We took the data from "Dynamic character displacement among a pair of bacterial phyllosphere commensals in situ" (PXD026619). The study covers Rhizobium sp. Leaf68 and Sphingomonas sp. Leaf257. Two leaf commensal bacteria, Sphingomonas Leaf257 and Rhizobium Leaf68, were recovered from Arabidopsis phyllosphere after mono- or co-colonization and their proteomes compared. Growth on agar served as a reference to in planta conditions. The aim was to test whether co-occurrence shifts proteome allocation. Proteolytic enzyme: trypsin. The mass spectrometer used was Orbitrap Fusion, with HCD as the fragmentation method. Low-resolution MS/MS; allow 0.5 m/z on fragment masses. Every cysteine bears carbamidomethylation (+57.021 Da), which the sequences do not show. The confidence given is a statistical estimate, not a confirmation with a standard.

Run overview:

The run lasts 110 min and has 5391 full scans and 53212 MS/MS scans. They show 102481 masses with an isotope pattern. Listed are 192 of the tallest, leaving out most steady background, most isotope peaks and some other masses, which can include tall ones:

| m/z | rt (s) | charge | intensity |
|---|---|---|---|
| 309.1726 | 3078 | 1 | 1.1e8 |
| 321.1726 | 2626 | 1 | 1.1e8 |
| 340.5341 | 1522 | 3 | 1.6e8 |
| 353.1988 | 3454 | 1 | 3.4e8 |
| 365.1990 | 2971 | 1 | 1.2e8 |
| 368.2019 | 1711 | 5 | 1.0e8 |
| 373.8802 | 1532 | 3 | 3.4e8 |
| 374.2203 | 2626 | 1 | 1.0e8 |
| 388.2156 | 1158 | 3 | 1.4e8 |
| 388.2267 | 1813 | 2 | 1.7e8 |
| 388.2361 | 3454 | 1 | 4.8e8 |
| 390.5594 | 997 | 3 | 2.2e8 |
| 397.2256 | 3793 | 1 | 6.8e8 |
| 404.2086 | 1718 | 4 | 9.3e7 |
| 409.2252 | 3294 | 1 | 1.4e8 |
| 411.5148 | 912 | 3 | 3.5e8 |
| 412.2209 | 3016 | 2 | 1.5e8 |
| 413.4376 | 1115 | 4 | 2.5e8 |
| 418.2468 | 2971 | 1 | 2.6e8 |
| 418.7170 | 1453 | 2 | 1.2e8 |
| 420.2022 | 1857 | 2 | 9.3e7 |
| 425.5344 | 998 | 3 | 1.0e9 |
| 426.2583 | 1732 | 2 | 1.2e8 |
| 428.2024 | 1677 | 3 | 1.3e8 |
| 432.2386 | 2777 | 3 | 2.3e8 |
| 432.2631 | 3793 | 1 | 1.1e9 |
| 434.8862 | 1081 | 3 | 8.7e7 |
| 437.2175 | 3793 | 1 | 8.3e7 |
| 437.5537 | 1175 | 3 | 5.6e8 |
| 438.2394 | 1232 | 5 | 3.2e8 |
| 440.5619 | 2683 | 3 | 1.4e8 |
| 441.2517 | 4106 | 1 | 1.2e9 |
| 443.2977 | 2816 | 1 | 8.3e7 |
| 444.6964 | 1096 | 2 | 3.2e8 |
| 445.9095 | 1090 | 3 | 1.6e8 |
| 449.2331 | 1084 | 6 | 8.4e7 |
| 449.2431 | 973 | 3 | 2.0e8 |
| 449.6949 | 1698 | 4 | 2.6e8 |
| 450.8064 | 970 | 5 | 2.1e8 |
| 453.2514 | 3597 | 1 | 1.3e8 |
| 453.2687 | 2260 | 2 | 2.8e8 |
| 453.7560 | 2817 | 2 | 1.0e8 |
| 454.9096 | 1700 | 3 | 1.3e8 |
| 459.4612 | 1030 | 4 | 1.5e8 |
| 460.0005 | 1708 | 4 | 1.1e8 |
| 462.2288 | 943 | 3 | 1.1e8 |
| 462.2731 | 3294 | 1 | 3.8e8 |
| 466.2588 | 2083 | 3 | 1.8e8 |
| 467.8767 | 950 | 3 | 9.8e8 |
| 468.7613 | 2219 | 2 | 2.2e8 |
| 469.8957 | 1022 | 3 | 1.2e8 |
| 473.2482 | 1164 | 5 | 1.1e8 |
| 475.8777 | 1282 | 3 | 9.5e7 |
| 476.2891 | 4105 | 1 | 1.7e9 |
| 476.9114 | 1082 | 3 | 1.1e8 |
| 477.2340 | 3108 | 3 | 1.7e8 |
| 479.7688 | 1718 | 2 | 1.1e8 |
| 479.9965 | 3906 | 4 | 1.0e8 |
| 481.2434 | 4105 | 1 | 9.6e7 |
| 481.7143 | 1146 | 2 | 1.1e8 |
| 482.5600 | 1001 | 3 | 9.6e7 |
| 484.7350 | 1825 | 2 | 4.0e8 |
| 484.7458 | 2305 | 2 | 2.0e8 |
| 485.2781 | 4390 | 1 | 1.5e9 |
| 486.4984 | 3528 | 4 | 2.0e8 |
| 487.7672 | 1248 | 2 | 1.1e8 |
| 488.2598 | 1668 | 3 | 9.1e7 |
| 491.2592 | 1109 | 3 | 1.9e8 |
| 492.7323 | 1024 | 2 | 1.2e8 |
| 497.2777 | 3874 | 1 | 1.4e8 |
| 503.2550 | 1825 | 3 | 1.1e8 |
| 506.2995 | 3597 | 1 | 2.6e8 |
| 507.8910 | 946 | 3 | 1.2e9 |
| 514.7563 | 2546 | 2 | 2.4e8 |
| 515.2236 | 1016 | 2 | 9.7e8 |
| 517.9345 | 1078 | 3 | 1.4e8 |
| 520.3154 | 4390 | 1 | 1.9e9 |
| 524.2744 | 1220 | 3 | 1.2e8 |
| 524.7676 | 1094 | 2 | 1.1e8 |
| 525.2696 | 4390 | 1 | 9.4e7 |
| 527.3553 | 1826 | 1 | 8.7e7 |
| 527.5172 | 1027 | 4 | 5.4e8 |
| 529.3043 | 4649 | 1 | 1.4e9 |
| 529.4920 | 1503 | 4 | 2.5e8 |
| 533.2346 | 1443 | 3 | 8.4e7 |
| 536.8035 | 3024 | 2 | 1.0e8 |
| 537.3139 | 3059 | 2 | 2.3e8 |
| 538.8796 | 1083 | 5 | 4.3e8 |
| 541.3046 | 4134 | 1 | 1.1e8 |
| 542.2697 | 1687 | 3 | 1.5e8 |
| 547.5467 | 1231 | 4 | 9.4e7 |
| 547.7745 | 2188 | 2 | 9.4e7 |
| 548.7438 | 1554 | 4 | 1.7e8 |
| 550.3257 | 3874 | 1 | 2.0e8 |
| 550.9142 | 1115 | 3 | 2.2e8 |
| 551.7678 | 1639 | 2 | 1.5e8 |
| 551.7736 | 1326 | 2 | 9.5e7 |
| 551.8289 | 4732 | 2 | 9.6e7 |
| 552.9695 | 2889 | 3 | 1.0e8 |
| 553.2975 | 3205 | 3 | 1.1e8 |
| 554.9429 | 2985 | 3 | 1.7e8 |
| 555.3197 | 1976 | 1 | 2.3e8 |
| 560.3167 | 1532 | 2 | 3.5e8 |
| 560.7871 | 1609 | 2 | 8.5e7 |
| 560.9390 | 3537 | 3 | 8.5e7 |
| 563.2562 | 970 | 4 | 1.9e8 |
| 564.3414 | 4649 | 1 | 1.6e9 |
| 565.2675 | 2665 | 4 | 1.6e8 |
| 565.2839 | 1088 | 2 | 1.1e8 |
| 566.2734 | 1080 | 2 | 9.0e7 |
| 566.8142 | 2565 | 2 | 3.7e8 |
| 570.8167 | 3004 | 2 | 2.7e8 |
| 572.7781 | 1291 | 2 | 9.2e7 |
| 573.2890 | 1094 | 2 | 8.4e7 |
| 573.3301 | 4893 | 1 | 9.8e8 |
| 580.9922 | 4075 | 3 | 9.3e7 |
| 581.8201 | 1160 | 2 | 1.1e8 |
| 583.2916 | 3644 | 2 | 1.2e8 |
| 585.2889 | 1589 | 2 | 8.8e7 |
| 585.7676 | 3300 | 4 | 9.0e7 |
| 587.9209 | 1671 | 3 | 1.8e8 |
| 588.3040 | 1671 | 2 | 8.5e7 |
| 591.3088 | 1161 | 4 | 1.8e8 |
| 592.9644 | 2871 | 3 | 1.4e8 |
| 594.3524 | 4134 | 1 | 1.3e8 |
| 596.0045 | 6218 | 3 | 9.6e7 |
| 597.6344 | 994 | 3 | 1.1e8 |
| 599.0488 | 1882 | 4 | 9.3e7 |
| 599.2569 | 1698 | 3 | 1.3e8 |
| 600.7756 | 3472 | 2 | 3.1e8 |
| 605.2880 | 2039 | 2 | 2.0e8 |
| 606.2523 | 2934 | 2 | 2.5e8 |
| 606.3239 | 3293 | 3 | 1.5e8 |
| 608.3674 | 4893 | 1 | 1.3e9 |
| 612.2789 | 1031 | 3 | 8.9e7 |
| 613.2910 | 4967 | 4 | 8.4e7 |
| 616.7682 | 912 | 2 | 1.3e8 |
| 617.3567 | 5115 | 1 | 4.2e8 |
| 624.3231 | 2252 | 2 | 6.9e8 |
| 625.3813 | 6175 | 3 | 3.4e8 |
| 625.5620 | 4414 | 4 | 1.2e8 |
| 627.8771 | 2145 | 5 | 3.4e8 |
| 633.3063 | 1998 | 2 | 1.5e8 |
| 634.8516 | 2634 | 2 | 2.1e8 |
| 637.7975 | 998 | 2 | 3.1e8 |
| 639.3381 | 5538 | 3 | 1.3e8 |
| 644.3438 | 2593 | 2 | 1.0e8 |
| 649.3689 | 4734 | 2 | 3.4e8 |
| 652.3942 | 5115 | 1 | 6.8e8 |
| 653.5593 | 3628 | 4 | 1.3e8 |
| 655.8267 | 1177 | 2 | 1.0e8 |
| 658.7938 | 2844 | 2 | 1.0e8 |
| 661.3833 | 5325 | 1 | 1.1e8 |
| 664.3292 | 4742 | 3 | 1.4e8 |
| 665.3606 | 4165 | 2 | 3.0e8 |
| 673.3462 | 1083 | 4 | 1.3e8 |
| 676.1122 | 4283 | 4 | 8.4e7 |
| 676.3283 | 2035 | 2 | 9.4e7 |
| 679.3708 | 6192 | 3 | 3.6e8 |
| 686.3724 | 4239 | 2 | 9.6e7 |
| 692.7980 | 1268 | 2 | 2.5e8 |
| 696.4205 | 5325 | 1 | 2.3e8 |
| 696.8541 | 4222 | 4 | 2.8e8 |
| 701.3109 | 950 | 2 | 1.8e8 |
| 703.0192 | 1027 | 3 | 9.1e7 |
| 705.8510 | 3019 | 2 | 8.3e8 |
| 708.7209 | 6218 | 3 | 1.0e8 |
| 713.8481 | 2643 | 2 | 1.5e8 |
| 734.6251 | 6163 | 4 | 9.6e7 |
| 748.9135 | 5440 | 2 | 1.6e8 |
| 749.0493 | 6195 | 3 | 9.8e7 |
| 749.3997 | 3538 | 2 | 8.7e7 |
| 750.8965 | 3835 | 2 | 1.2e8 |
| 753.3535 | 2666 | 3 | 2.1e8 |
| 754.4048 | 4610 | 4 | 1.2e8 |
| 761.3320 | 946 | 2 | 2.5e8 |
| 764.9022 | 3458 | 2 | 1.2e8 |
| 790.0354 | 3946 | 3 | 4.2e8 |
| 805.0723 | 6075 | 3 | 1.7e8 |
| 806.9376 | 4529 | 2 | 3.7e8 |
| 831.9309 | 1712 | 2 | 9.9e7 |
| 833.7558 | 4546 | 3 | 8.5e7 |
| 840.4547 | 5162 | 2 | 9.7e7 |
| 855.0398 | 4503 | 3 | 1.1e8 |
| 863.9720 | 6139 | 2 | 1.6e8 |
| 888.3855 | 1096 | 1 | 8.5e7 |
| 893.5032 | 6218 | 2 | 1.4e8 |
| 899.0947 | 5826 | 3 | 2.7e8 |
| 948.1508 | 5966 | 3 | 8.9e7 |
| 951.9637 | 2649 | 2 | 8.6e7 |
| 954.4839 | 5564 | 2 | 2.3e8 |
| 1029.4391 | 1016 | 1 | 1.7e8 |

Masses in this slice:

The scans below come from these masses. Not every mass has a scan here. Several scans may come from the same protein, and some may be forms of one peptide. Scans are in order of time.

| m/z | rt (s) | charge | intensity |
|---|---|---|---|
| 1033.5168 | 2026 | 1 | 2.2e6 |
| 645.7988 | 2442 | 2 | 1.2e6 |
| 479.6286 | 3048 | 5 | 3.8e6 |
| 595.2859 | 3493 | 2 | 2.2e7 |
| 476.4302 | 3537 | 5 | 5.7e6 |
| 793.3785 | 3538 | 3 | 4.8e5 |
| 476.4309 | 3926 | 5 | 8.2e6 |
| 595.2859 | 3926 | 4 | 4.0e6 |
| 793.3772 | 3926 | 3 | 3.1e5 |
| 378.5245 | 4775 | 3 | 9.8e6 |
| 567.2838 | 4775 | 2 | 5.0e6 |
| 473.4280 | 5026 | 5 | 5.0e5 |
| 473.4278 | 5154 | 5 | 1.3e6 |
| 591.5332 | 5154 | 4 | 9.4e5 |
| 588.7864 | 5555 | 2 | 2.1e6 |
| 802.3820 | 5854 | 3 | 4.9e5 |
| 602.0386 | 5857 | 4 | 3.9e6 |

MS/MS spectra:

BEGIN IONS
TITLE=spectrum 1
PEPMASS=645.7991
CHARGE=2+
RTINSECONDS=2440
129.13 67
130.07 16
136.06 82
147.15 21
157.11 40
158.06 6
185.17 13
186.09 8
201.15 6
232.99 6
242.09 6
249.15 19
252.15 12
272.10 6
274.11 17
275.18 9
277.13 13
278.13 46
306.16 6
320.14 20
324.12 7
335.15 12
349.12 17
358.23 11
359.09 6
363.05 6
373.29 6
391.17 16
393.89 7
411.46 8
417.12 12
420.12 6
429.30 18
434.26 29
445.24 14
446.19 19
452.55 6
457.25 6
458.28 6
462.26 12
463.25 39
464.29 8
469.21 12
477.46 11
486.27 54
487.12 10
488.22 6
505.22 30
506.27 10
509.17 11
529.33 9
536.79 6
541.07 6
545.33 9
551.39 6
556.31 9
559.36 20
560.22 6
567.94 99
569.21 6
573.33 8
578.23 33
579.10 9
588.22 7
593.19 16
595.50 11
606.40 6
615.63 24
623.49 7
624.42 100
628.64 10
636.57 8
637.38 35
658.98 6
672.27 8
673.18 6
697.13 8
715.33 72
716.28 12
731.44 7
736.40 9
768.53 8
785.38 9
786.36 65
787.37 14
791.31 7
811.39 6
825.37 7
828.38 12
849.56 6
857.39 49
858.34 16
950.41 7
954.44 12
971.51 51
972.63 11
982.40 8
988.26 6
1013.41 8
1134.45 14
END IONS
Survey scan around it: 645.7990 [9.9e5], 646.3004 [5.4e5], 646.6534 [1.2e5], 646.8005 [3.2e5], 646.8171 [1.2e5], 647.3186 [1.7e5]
Peak labels:
y1: 147.15
y2: 278.13
y3: 335.15
y4: 463.25
y5: 578.23
y6: 715.33
y6++: 358.23
y7: 786.36
y7++: 393.89
y8: 857.39
y8++: 429.30
y9: 971.51
y9++: 486.27
y10: 1134.45
y10++: 567.94
b1: 157.11
b2: 320.14
b3: 434.26
b4: 505.22
b7: 828.38
b9: 1013.41
y4-H2O: 445.24
y4-NH3: 446.19
y9-NH3: 954.44
b3-NH3: 417.12
b7-NH3: 811.39
a1: 129.13
imm(Y): 136.06
y4 isotope: 464.29
b4 isotope: 506.27
y5 isotope: 579.10
y6 isotope: 716.28
y7 isotope: 787.37
y8 isotope: 858.34
y9 isotope: 972.63
Plausible peptides:
1. [+43.0058]-LYNAAHDQGMK - 80%
Source protein: Catalase (HKX05_01145, A0A7Y7QY17, Sphingomonas sanguinis), if the peptide is right

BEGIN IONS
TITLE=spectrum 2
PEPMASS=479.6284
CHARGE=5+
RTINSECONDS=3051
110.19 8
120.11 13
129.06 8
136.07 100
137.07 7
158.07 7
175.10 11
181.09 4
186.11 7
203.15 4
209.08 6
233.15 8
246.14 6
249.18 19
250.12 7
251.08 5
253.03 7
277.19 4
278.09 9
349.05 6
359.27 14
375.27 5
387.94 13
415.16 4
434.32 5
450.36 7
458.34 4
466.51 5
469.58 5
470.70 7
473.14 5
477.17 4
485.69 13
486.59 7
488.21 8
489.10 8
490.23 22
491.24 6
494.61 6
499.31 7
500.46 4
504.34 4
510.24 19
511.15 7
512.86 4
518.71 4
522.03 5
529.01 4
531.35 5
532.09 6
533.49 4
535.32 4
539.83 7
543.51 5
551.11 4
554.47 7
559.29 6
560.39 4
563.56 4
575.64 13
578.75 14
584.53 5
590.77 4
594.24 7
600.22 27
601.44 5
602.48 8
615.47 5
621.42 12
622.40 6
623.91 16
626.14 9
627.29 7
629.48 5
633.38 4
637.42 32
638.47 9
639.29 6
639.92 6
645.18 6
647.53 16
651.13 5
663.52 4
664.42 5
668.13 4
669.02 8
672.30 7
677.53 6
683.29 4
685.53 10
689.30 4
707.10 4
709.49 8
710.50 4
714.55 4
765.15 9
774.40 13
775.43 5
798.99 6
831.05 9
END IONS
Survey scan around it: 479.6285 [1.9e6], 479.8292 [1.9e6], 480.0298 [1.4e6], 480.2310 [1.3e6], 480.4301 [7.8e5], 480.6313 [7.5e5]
Peak labels:
y1: 175.10
y2: 246.14
y3: 359.27
y4: 490.23
y5: 637.42
y6: 774.40
y6++: 387.94
y15+++: 621.42
y17+++: 669.02
b2: 277.19
b9++: 485.69
a2: 249.18
y14+++ or y9++: 575.64
imm(H): 110.19
imm(F): 120.11
imm(Y): 136.07
y4 isotope: 491.24
y5 isotope: 638.47
y6 isotope: 775.43
Plausible peptides:
1. LYNAAHDQGM[+15.9949]KDM[+15.9949]LHFMIAR - 99%
Source protein: Catalase (HKX05_01145, A0A7Y7QY17, Sphingomonas sanguinis)

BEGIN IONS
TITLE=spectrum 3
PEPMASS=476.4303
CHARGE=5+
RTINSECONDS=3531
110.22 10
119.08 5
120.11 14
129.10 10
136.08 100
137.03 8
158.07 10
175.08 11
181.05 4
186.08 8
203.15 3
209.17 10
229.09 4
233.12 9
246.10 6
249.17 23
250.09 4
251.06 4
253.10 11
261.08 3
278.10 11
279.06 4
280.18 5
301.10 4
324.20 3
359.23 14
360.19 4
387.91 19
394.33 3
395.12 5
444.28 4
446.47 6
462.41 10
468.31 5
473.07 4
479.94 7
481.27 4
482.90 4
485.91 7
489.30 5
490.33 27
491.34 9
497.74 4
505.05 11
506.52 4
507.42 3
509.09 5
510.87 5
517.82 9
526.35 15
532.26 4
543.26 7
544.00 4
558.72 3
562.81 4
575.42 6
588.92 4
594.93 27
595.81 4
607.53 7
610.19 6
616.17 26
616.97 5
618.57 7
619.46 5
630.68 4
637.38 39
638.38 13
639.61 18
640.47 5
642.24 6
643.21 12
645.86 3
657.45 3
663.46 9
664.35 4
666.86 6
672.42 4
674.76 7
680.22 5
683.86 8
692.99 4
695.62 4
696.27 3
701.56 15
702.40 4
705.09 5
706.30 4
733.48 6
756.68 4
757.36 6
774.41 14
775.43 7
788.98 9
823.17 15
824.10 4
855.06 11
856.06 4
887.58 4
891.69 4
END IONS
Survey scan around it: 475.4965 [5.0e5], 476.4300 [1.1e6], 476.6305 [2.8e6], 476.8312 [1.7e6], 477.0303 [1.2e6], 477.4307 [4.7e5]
Compared with scan 2, the neutral mass is about 15.99 Da lighter. Recurring here: scan 2's y1, y3, y4, y5, y6 and y6++. Moved by the same mass, divided by the ion's charge: that scan's y15+++ to 616.17.
Peak labels:
y1: 175.08
y3: 359.23
y4: 490.33
y5: 637.38
y6: 774.41
y6++: 387.91
y7: 887.58
y8++: 517.82
y14++: 855.06
y15+++: 616.17
y18+++: 701.56
y1-NH3: 158.07
a2: 249.17
y10++ or y16+++: 639.61
imm(H): 110.22
imm(F): 120.11
imm(Y): 136.08
y3 isotope: 360.19
y4 isotope: 491.34
y5 isotope: 638.38
y6 isotope: 775.43
Plausible peptides:
1. LYNAAHDQGMKDM[+15.9949]LHFMIAR - 98%
Source protein: Catalase (HKX05_01145, A0A7Y7QY17, Sphingomonas sanguinis)

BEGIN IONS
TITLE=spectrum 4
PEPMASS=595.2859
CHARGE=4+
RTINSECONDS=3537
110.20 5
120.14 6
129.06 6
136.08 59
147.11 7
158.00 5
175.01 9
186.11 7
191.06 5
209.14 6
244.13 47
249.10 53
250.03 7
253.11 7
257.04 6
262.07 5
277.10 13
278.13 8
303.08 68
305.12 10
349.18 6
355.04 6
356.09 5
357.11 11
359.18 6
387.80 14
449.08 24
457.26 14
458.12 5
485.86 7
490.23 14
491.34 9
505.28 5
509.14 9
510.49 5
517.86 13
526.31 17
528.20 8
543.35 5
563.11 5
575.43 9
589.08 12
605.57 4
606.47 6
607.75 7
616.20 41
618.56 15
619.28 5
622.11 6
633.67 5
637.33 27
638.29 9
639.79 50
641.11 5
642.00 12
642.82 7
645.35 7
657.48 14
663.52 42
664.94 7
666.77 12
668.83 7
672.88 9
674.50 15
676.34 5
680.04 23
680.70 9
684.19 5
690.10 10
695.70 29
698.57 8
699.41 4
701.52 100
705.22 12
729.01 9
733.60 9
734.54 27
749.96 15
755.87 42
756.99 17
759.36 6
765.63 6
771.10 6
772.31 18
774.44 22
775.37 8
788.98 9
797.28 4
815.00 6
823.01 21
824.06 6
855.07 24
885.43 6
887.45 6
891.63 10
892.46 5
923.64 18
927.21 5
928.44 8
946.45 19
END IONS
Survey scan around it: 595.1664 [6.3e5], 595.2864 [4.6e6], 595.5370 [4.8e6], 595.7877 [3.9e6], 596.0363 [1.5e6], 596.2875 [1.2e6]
Same neutral mass as scan 3, in a different charge state and at about the same time. Shared peaks include scan 3's y5, y6, y6++, y7, y8++, y14++, y15+++ and y18+++.
Peak labels:
y1: 175.01
y3: 359.18
y4: 490.23
y5: 637.33
y6: 774.44
y6++: 387.80
y7: 887.45
y8++: 517.86
y11++: 705.22
y12++: 733.60
y14++: 855.07
y15++: 923.64
y15+++: 616.20
y17+++: 663.52
y18+++: 701.52
y19+++: 755.87
b2: 277.10
b8++: 457.26
b12++: 672.88
b12+++: 449.08
a2: 249.10
y9++ or b15-H2O+++: 575.43
y10++ or y16+++: 639.79
imm(H): 110.20
imm(F): 120.14
imm(Y): 136.08
y5 isotope: 638.29
y6 isotope: 775.37
Plausible peptides:
1. LYNAAHDQGMKDM[+15.9949]LHFMIAR - 98%
Source protein: Catalase (HKX05_01145, A0A7Y7QY17, Sphingomonas sanguinis)

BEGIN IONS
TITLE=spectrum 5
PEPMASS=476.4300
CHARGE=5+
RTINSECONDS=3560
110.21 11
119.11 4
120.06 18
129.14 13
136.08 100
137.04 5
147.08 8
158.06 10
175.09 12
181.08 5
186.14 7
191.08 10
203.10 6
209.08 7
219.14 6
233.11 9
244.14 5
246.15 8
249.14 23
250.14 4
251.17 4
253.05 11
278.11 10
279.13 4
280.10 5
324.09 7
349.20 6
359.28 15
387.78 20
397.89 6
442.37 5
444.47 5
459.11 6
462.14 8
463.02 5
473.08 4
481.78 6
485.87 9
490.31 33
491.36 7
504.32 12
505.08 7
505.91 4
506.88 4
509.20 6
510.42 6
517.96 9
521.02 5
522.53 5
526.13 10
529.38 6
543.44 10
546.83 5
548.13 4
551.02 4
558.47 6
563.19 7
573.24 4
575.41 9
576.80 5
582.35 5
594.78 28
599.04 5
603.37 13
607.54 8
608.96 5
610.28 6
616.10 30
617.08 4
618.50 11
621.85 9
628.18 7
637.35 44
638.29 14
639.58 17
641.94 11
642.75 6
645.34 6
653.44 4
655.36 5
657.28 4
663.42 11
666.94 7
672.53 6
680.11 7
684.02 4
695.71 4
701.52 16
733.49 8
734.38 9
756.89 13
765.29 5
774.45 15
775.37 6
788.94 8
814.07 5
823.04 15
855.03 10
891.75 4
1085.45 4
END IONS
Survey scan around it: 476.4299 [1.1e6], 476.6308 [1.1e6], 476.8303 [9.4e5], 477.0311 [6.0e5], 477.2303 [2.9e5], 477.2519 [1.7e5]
Same neutral mass as scan 4, at another charge and at about the same time. The peaks in common include scan 4's y6, y6++, y8++, y12++, y14++, y15+++, y17+++ and y18+++.
Peak labels:
y1: 175.09
y2: 246.15
y3: 359.28
y4: 490.31
y5: 637.35
y6: 774.45
y6++: 387.78
y8++: 517.96
y10++: 639.58
y12++: 733.49
y14++: 855.03
y15+++: 616.10
y17+++: 663.42
y18+++: 701.52
b4: 462.14
b9++: 485.87
a2: 249.14
imm(H): 110.21
imm(F): 120.06
imm(Y): 136.08
y4 isotope: 491.36
y5 isotope: 638.29
y6 isotope: 775.37
Plausible peptides:
1. LYNAAHDQGMKDM[+15.9949]LHFMIAR - 98%
Source protein: Catalase (HKX05_01145, A0A7Y7QY17, Sphingomonas sanguinis)

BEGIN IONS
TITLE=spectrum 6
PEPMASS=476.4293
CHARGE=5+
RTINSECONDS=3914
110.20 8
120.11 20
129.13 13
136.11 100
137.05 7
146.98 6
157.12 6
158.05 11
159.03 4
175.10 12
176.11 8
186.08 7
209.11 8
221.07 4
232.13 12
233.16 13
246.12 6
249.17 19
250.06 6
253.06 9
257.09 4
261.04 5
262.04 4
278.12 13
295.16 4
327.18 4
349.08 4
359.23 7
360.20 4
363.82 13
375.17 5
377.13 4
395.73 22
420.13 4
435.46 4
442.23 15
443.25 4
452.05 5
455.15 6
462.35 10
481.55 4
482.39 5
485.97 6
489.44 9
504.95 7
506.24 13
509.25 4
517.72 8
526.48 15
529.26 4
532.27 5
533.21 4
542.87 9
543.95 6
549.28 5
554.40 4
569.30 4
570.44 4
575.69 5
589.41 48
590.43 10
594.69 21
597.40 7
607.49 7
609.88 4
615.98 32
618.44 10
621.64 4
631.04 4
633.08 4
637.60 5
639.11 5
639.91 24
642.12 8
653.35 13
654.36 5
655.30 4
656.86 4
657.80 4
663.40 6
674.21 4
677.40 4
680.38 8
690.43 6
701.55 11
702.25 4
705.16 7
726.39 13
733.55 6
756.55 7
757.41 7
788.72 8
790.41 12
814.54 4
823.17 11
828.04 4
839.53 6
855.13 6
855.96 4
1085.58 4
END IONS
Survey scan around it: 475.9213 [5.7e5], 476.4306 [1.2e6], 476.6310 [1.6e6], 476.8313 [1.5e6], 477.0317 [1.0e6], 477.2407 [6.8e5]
Same precursor as scan 5, but 6 min later. A modification may sit on another residue here, which would move the fragments between the two sites. Shared peaks include scan 5's b4, y1, y2, y3, y8++, y12++ and y18+++.
Peak labels:
y1: 175.10
y2: 246.12
y3: 359.23
y4: 506.24
y5: 653.35
y6: 790.41
y6++: 395.73
y8++: 517.72
y12++: 733.55
y18+++: 701.55
b4: 462.35
y1-NH3: 158.05
a2: 249.17
y12+++ or y4-NH3: 489.44
imm(H): 110.20
imm(F): 120.11
imm(Y): 136.11
y5 isotope: 654.36
Plausible peptides:
1. LYNAAHDQGMKDMLHFM[+15.9949]IAR - 99%
Source protein: Catalase (HKX05_01145, A0A7Y7QY17, Sphingomonas sanguinis)

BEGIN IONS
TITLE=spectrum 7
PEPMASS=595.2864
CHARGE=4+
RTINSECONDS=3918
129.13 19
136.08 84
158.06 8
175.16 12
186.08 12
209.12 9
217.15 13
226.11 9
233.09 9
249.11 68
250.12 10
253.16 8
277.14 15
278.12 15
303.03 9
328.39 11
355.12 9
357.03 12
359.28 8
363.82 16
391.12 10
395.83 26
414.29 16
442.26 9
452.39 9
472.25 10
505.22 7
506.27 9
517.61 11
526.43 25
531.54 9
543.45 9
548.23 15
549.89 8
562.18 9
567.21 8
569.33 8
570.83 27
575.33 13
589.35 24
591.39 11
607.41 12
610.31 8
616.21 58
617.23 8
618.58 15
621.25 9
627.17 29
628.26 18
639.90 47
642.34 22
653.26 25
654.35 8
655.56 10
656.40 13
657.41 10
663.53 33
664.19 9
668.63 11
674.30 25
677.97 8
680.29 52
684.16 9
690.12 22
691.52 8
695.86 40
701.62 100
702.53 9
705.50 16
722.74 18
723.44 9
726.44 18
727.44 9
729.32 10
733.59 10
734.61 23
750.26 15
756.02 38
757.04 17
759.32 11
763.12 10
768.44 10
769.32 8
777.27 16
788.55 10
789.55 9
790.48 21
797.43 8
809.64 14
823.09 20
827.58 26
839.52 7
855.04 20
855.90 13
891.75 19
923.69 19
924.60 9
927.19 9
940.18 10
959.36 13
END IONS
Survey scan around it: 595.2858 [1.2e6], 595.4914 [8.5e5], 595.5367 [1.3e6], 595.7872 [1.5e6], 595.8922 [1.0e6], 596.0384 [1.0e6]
The same neutral mass as scan 3, in a different charge state, but 6 min later. A modification may sit on another residue here, which would move the fragments between the two sites. The peaks in common include that scan's y1, y3, y15+++ and y18+++.
Peak labels:
y1: 175.16
y3: 359.28
y4: 506.27
y5: 653.26
y6: 790.48
y12++: 733.59
y13++: 797.43
y15++: 923.69
y15+++: 616.21
y17+++: 663.53
y18+++: 701.62
y19+++: 756.02
b2: 277.14
b3: 391.12
y1-NH3: 158.06
a2: 249.11
a5: 505.22
imm(Y): 136.08
y5 isotope: 654.35
Plausible peptides:
1. LYNAAHDQGMKDMLHFM[+15.9949]IAR - 99%
Source protein: Catalase (HKX05_01145, A0A7Y7QY17, Sphingomonas sanguinis)

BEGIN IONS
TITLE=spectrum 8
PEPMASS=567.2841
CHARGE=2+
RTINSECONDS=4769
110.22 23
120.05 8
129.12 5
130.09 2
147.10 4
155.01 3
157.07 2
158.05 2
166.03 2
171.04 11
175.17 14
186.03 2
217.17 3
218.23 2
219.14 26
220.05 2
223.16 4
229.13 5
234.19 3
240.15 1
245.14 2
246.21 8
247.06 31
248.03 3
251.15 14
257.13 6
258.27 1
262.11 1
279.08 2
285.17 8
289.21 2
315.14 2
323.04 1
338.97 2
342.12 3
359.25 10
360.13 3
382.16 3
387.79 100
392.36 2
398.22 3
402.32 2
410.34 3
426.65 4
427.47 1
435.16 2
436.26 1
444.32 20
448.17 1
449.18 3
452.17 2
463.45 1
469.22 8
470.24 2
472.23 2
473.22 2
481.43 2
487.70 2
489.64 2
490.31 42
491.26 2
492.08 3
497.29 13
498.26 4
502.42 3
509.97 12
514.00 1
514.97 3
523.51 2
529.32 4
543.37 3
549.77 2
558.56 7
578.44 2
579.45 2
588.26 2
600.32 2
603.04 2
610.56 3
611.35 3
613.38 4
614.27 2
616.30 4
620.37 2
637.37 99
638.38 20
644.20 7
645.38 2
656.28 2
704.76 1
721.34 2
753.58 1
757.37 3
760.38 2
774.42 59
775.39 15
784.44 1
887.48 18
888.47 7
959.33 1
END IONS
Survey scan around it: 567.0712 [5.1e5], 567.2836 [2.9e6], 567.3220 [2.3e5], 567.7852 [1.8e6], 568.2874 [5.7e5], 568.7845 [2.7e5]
Against scan 6, the neutral mass is about 1244.56 Da lighter. The peaks in common include scan 6's y1, y2 and y3.
Peak labels:
y1: 175.17
y2: 246.21
y3: 359.25
y4: 490.31
y5: 637.37
y6: 774.42
y6++: 387.79
y7: 887.48
y7++: 444.32
y8++: 509.97
b2: 247.06
b4: 497.29
b6: 775.39
b7: 888.47
y5-NH3: 620.37
a2: 219.14
a4: 469.22
a5: 616.30
imm(H): 110.22
imm(F): 120.05
y4 isotope: 491.26
b4 isotope: 498.26
y5 isotope: 638.38
Plausible peptides:
1. DMLHFMIAR - 99%
Source protein: Catalase (HKX05_01145, A0A7Y7QY17, Sphingomonas sanguinis)

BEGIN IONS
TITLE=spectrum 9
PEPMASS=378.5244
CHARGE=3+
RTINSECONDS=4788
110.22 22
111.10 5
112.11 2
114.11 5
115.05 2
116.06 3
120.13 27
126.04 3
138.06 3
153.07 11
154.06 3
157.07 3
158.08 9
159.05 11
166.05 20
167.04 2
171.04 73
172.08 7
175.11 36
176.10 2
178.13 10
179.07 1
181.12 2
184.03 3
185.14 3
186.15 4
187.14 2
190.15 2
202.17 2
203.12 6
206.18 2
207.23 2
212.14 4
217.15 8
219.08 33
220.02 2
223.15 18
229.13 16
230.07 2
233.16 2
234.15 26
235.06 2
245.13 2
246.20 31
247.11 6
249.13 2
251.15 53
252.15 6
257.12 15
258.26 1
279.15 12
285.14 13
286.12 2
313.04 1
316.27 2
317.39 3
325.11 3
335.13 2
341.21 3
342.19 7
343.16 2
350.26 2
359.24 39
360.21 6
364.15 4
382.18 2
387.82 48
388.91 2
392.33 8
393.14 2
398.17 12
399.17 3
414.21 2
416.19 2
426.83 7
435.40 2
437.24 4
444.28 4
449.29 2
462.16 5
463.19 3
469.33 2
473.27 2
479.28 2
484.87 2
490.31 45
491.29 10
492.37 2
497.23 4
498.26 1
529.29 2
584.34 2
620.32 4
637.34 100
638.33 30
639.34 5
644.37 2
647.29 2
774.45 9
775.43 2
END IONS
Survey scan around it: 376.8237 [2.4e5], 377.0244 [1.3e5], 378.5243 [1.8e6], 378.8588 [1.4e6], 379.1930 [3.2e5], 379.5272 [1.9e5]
The same neutral mass as scan 8, in a different charge state and at about the same time. Recurring here: scan 8's y1, y2, y3, y4, y5, y6, y6++ and y7++.
Peak labels:
y1: 175.11
y2: 246.20
y3: 359.24
y4: 490.31
y5: 637.34
y6: 774.45
y6++: 387.82
y7++: 444.28
b4: 497.23
y1-H2O: 157.07
y1-NH3: 158.08
y3-H2O: 341.21
a2: 219.08
y2-NH3 or b2-H2O: 229.13
imm(H): 110.22
imm(F): 120.13
y4 isotope: 491.29
b4 isotope: 498.26
y5 isotope: 638.33
Plausible peptides:
1. DMLHFMIAR - 99%
Source protein: Catalase (HKX05_01145, A0A7Y7QY17, Sphingomonas sanguinis)

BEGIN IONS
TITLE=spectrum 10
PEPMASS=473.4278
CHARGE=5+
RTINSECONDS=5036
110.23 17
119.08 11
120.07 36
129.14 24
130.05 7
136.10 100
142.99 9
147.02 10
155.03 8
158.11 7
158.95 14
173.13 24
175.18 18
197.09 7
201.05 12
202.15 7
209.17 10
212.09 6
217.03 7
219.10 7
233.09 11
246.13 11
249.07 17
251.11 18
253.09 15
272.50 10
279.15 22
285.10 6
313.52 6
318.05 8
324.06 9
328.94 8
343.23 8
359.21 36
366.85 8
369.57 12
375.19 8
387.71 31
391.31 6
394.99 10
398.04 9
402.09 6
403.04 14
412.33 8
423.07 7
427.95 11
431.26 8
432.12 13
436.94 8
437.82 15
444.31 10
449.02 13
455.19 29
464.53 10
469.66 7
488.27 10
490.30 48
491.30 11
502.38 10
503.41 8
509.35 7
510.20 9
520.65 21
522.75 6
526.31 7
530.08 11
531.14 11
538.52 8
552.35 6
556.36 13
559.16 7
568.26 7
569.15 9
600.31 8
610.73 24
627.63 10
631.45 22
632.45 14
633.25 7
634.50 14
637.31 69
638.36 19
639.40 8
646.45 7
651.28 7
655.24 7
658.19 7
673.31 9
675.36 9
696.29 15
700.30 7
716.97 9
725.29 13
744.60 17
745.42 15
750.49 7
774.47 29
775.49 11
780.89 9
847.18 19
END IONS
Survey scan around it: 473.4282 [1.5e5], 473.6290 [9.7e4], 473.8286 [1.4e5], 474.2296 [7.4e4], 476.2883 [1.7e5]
Compared with scan 6, this peptide measures about 15.01 Da lighter. Recurring here: scan 6's y1, y2 and y3.
Peak labels:
y1: 175.18
y2: 246.13
y3: 359.21
y4: 490.30
y5: 637.31
y6: 774.47
y6++: 387.71
y10++: 631.45
y12++: 725.29
y14++: 847.18
b12++: 673.31
y1-NH3: 158.11
b3-NH3: 375.19
imm(H): 110.23
imm(F): 120.07
imm(Y): 136.10
y4 isotope: 491.30
y5 isotope: 638.36
y6 isotope: 775.49
Plausible peptides:
1. LYN[+0.9840]AAHDQGMKDMLHFMIAR - 55%
2. LYNAAHDQ[+0.9840]GMKDMLHFMIAR - 30%
Source protein: Catalase (HKX05_01145, A0A7Y7QY17, Sphingomonas sanguinis)

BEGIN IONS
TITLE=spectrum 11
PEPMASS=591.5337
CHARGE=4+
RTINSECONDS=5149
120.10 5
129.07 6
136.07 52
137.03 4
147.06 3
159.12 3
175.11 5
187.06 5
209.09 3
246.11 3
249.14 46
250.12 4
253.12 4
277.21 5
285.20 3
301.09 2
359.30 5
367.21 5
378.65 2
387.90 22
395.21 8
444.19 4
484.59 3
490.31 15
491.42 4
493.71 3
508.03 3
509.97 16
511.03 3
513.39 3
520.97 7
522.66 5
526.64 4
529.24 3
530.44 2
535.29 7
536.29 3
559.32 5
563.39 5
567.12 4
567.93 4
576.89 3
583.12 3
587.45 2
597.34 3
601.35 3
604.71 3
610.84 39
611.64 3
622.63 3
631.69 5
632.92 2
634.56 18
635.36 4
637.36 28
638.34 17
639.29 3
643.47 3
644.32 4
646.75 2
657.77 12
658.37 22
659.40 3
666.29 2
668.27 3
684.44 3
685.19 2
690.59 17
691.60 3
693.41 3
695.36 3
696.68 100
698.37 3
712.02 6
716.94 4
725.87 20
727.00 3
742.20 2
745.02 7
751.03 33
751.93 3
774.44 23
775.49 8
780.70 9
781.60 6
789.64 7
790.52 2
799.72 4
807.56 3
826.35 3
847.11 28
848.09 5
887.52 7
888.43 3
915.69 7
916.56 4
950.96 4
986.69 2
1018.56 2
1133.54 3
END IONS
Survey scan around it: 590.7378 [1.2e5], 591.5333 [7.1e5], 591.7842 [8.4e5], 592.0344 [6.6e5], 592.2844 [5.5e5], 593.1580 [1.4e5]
Relative to scan 6, this peptide measures about 15.00 Da lighter. The peaks in common include that scan's y1, y2 and y3. Moved by the same mass, divided by the ion's charge: that scan's y6++ to 387.90, y8++ to 509.97.
Peak labels:
y1: 175.11
y2: 246.11
y3: 359.30
y4: 490.31
y5: 637.36
y6: 774.44
y6++: 387.90
y7: 887.52
y8: 1018.56
y8++: 509.97
y9: 1133.54
y14++: 847.11
y15+++: 610.84
y16+++: 634.56
y17+++: 658.37
y19+++: 751.03
b2: 277.21
y13-H2O++: 780.70
y18-H2O+++: 690.59
a2: 249.14
y18+++ or y11++: 696.68
imm(F): 120.10
imm(Y): 136.07
y4 isotope: 491.42
y6 isotope: 775.49
y7 isotope: 888.43
Plausible peptides:
1. LYN[+0.9840]AAHDQGMKDMLHFMIAR - 80%
2. LYNAAHDQ[+0.9840]GMKDMLHFMIAR - 5%
Source protein: Catalase (HKX05_01145, A0A7Y7QY17, Sphingomonas sanguinis)

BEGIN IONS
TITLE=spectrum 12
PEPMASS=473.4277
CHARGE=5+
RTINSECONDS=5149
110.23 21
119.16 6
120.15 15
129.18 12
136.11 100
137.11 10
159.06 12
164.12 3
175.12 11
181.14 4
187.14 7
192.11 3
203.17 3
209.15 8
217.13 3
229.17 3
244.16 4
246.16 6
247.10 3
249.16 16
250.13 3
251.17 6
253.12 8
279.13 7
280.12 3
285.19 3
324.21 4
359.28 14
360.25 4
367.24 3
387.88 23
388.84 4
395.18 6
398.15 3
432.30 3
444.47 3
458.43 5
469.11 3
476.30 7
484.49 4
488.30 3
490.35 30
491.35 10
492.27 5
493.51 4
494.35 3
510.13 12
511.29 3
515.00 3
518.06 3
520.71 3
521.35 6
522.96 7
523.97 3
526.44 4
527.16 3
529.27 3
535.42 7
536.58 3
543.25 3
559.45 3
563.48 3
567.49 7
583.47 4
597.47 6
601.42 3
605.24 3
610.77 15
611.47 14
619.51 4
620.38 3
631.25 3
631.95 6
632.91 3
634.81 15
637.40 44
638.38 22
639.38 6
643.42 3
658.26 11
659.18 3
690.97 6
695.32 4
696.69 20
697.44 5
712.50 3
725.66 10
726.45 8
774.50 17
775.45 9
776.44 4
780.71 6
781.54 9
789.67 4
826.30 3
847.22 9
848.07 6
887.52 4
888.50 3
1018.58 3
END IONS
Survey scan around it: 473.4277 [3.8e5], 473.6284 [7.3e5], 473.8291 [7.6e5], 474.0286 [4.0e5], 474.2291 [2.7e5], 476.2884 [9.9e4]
Relative to scan 6, the neutral mass is about 15.01 Da lighter. Recurring here: scan 6's y1, y2 and y3. Moved by the same mass, divided by the ion's charge: scan 6's y6++ to 387.88, y8++ to 510.13, y12++ to 725.66.
Peak labels:
y1: 175.12
y2: 246.16
y3: 359.28
y4: 490.35
y5: 637.40
y6: 774.50
y6++: 387.88
y7: 887.52
y8: 1018.58
y8++: 510.13
y12++: 725.66
y14++: 847.22
y15+++: 610.77
y17+++: 658.26
a2: 249.16
y18+++ or y11++: 696.69
imm(H): 110.23
imm(F): 120.15
imm(Y): 136.11
y3 isotope: 360.25
y4 isotope: 491.35
y5 isotope: 638.38
y6 isotope: 775.45
Plausible peptides:
1. LYN[+0.9840]AAHDQGMKDMLHFMIAR - 55%
2. LYNAAHDQ[+0.9840]GMKDMLHFMIAR - 35%
Source protein: Catalase (HKX05_01145, A0A7Y7QY17, Sphingomonas sanguinis)

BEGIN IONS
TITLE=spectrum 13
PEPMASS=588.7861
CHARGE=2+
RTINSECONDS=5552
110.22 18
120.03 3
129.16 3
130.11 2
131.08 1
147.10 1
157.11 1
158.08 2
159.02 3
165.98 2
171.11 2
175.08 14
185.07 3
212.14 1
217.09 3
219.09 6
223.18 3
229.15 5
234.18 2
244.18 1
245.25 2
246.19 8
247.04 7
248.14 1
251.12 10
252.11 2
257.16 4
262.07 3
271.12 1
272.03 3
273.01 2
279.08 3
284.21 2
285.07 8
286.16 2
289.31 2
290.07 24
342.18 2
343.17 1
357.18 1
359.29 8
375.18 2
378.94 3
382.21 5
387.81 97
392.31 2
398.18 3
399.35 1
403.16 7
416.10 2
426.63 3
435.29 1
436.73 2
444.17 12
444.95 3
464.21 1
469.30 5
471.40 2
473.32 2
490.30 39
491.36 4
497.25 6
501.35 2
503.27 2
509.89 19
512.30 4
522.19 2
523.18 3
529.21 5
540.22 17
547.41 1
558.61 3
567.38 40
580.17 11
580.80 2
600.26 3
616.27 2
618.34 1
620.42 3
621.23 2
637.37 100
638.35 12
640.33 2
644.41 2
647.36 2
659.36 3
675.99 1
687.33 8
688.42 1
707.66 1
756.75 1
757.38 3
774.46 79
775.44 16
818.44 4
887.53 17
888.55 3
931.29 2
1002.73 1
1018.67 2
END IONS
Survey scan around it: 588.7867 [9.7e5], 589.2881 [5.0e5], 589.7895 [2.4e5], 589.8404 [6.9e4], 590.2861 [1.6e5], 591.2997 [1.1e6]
Against scan 8, this peptide measures about 43.00 Da heavier. Recurring here: that scan's y3, y4, y5, y6, y6++, y7, y7++ and y8++. Moved by the same mass: scan 8's b2 to 290.07, b4 to 540.22, b6 to 818.44.
Peak labels:
y1: 175.08
y2: 246.19
y3: 359.29
y4: 490.30
y5: 637.37
y6: 774.46
y6++: 387.81
y7: 887.53
y7++: 444.17
y8++: 509.89
b1: 159.02
b2: 290.07
b3: 403.16
b4: 540.22
b5: 687.33
b6: 818.44
y1-NH3: 158.08
y2-NH3: 229.15
y3-NH3: 342.18
y5-NH3: 620.42
y6-NH3: 757.38
b2-H2O: 272.03
a2: 262.07
a4: 512.30
a5: 659.36
imm(H): 110.22
imm(F): 120.03
y4 isotope: 491.36
y5 isotope: 638.35
b5 isotope: 688.42
y6 isotope: 775.44
y7 isotope: 888.55
Plausible peptides:
1. [+43.0058]-DMLHFMIAR - 75%
Source protein: Catalase (HKX05_01145, A0A7Y7QY17, Sphingomonas sanguinis), if the peptide is right

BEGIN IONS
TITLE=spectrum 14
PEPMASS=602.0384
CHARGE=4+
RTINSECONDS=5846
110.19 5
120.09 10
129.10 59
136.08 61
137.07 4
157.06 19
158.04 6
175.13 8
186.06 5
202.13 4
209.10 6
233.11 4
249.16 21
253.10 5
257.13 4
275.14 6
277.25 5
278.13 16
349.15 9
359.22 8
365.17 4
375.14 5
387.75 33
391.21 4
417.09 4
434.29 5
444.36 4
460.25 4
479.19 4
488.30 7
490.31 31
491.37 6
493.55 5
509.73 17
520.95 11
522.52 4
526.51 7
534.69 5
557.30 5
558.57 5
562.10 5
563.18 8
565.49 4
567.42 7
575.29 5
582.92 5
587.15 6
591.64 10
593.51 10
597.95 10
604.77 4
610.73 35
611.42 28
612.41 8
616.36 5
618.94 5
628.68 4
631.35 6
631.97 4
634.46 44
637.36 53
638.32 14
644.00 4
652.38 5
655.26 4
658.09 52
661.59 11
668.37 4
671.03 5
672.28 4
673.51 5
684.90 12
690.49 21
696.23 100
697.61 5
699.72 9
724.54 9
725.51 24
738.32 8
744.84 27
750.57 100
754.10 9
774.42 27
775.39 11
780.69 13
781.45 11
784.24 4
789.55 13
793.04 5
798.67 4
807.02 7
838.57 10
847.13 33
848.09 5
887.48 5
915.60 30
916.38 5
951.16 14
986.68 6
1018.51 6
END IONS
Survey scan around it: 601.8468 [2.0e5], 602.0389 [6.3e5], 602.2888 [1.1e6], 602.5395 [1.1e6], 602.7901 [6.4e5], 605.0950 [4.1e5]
Compared with scan 2, the neutral mass is about 11.02 Da heavier. Shared peaks include that scan's y1, y3, y4, y5, y6 and y6++.
Peak labels:
y1: 175.13
y3: 359.22
y4: 490.31
y5: 637.36
y6: 774.42
y6++: 387.75
y7: 887.48
y8: 1018.51
y8++: 509.73
y10++: 631.35
y12++: 725.51
y13++: 789.55
y14++: 847.13
y15++: 915.60
y15+++: 610.73
y16++: 951.16
y16+++: 634.46
y17++: 986.68
y17+++: 658.09
y19+++: 750.57
b1: 157.06
b3: 434.29
a1: 129.10
y18+++ or b6-NH3: 696.23
imm(H): 110.19
imm(F): 120.09
imm(Y): 136.08
y4 isotope: 491.37
y5 isotope: 638.32
y6 isotope: 775.39
Plausible peptides:
1. [+43.0058]-LYNAAHDQGMKDMLHFMIAR - 80%
Source protein: Catalase (HKX05_01145, A0A7Y7QY17, Sphingomonas sanguinis), if the peptide is right

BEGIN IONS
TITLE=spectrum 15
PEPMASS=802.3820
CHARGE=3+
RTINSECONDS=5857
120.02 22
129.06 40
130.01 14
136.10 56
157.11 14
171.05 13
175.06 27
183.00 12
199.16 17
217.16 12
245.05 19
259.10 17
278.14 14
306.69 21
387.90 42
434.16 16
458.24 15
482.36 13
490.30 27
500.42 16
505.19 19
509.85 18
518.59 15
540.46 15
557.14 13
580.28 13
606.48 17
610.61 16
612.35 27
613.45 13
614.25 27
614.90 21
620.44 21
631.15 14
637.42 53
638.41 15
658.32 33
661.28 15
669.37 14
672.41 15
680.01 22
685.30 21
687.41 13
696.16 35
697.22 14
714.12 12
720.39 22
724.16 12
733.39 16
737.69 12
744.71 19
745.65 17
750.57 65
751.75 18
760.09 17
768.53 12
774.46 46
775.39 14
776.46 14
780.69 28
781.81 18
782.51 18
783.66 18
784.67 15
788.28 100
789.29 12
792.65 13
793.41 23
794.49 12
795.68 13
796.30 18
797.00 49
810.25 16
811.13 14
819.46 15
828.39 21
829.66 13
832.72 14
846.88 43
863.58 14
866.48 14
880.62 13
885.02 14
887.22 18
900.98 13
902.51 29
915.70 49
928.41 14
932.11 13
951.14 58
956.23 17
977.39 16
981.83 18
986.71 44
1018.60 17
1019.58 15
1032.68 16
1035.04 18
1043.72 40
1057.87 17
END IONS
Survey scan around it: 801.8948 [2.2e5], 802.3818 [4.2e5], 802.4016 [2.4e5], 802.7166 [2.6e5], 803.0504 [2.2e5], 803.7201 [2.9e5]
Against scan 2, this peptide measures about 11.02 Da heavier. Recurring here: scan 2's y1, y4, y5, y6 and y6++.
Peak labels:
y1: 175.06
y4: 490.30
y5: 637.42
y6: 774.46
y6++: 387.90
y8: 1018.60
y14++: 846.88
y15++: 915.70
y16++: 951.14
y17++: 986.71
y17+++: 658.32
y18++: 1043.72
y19+++: 750.57
b3: 434.16
b4: 505.19
b7: 828.39
b13++: 760.09
b15++: 885.02
a1: 129.06
b1 or y1-H2O: 157.11
imm(F): 120.02
imm(Y): 136.10
y5 isotope: 638.41
y6 isotope: 775.39
Plausible peptides:
1. [+43.0058]-LYNAAHDQGMKDMLHFMIAR - 85%
Source protein: Catalase (HKX05_01145, A0A7Y7QY17, Sphingomonas sanguinis)

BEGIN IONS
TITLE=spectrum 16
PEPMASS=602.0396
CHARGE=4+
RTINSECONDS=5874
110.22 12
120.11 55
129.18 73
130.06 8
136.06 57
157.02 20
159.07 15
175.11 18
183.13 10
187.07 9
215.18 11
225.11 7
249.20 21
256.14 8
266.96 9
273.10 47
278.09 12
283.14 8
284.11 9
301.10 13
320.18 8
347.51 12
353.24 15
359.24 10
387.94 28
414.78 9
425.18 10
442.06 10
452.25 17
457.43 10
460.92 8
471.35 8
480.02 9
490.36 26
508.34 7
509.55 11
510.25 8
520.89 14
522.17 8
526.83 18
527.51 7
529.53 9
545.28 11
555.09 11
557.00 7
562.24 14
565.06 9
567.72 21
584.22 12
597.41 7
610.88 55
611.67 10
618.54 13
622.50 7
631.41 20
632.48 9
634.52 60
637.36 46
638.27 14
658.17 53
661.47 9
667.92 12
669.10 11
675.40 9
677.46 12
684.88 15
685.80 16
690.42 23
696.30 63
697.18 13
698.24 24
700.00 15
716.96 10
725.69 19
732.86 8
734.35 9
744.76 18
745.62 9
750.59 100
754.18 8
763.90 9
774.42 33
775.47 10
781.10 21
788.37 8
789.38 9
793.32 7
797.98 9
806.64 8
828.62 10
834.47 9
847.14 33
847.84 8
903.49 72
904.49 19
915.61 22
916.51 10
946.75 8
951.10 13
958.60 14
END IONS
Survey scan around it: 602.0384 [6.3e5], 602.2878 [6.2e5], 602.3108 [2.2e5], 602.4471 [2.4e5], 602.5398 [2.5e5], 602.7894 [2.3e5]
The same neutral mass as scan 15, at another charge and at about the same time. Recurring here: that scan's y4, y5, y6, y14++, y15++, y16++, y17+++ and y19+++.
Peak labels:
y1: 175.11
y3: 359.24
y4: 490.36
y5: 637.36
y6: 774.42
y10++: 631.41
y12++: 725.69
y13++: 789.38
y14++: 847.14
y15++: 915.61
y15+++: 610.88
y16++: 951.10
y16+++: 634.52
y17+++: 658.17
y19+++: 750.59
b2: 320.18
b7++: 414.78
b16++: 958.60
y10-H2O++: 622.50
a1: 129.18
b1 or y1-H2O: 157.02
y18+++ or b6-NH3: 696.30
imm(H): 110.22
imm(F): 120.11
imm(Y): 136.06
y5 isotope: 638.27
y6 isotope: 775.47
Plausible peptides:
1. [+43.0058]-LYNAAHDQGMKDMLHFMIAR - 85%
Source protein: Catalase (HKX05_01145, A0A7Y7QY17, Sphingomonas sanguinis)

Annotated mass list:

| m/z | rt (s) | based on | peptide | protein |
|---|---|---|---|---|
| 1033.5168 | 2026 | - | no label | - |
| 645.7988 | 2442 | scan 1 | [+43.0058]-LYNAAHDQGMK (uncertain) | Catalase (A0A7Y7QY17), if the peptide is right |
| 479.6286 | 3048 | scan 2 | LYNAAHDQGM[+15.9949]KDM[+15.9949]LHFMIAR | Catalase (A0A7Y7QY17) |
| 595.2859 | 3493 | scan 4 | LYNAAHDQGMKDM[+15.9949]LHFMIAR | Catalase (A0A7Y7QY17) |
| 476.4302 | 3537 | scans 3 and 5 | LYNAAHDQGMKDM[+15.9949]LHFMIAR | Catalase (A0A7Y7QY17) |
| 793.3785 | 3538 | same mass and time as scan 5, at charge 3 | LYNAAHDQGMKDM[+15.9949]LHFMIAR | Catalase (A0A7Y7QY17) |
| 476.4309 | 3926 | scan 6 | LYNAAHDQGMKDMLHFM[+15.9949]IAR | Catalase (A0A7Y7QY17) |
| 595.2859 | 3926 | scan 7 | LYNAAHDQGMKDMLHFM[+15.9949]IAR | Catalase (A0A7Y7QY17) |
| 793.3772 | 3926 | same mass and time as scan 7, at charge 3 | LYNAAHDQGMKDMLHFM[+15.9949]IAR | Catalase (A0A7Y7QY17) |
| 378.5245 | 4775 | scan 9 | DMLHFMIAR | Catalase (A0A7Y7QY17) |
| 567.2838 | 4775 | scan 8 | DMLHFMIAR | Catalase (A0A7Y7QY17) |
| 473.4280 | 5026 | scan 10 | LYN[+0.9840]AAHDQGMKDMLHFMIAR (site uncertain) | Catalase (A0A7Y7QY17) |
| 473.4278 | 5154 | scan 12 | LYN[+0.9840]AAHDQGMKDMLHFMIAR (site uncertain) | Catalase (A0A7Y7QY17) |
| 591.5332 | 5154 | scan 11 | LYN[+0.9840]AAHDQGMKDMLHFMIAR (site uncertain) | Catalase (A0A7Y7QY17) |
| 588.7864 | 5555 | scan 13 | [+43.0058]-DMLHFMIAR (uncertain) | Catalase (A0A7Y7QY17), if the peptide is right |
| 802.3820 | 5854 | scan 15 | [+43.0058]-LYNAAHDQGMKDMLHFMIAR | Catalase (A0A7Y7QY17) |
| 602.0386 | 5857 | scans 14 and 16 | [+43.0058]-LYNAAHDQGMKDMLHFMIAR | Catalase (A0A7Y7QY17) |

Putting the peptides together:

- Scans 2, 3, 4, 5, 6, 7, 8, 9, 10, 11, 12, 15 and 16: 2 peptides of Catalase (HKX05_01145, A0A7Y7QY17, Sphingomonas sanguinis). These scans cover residues 169-188 of its 288 residues. Scans 1, 13 and 14 may belong here too.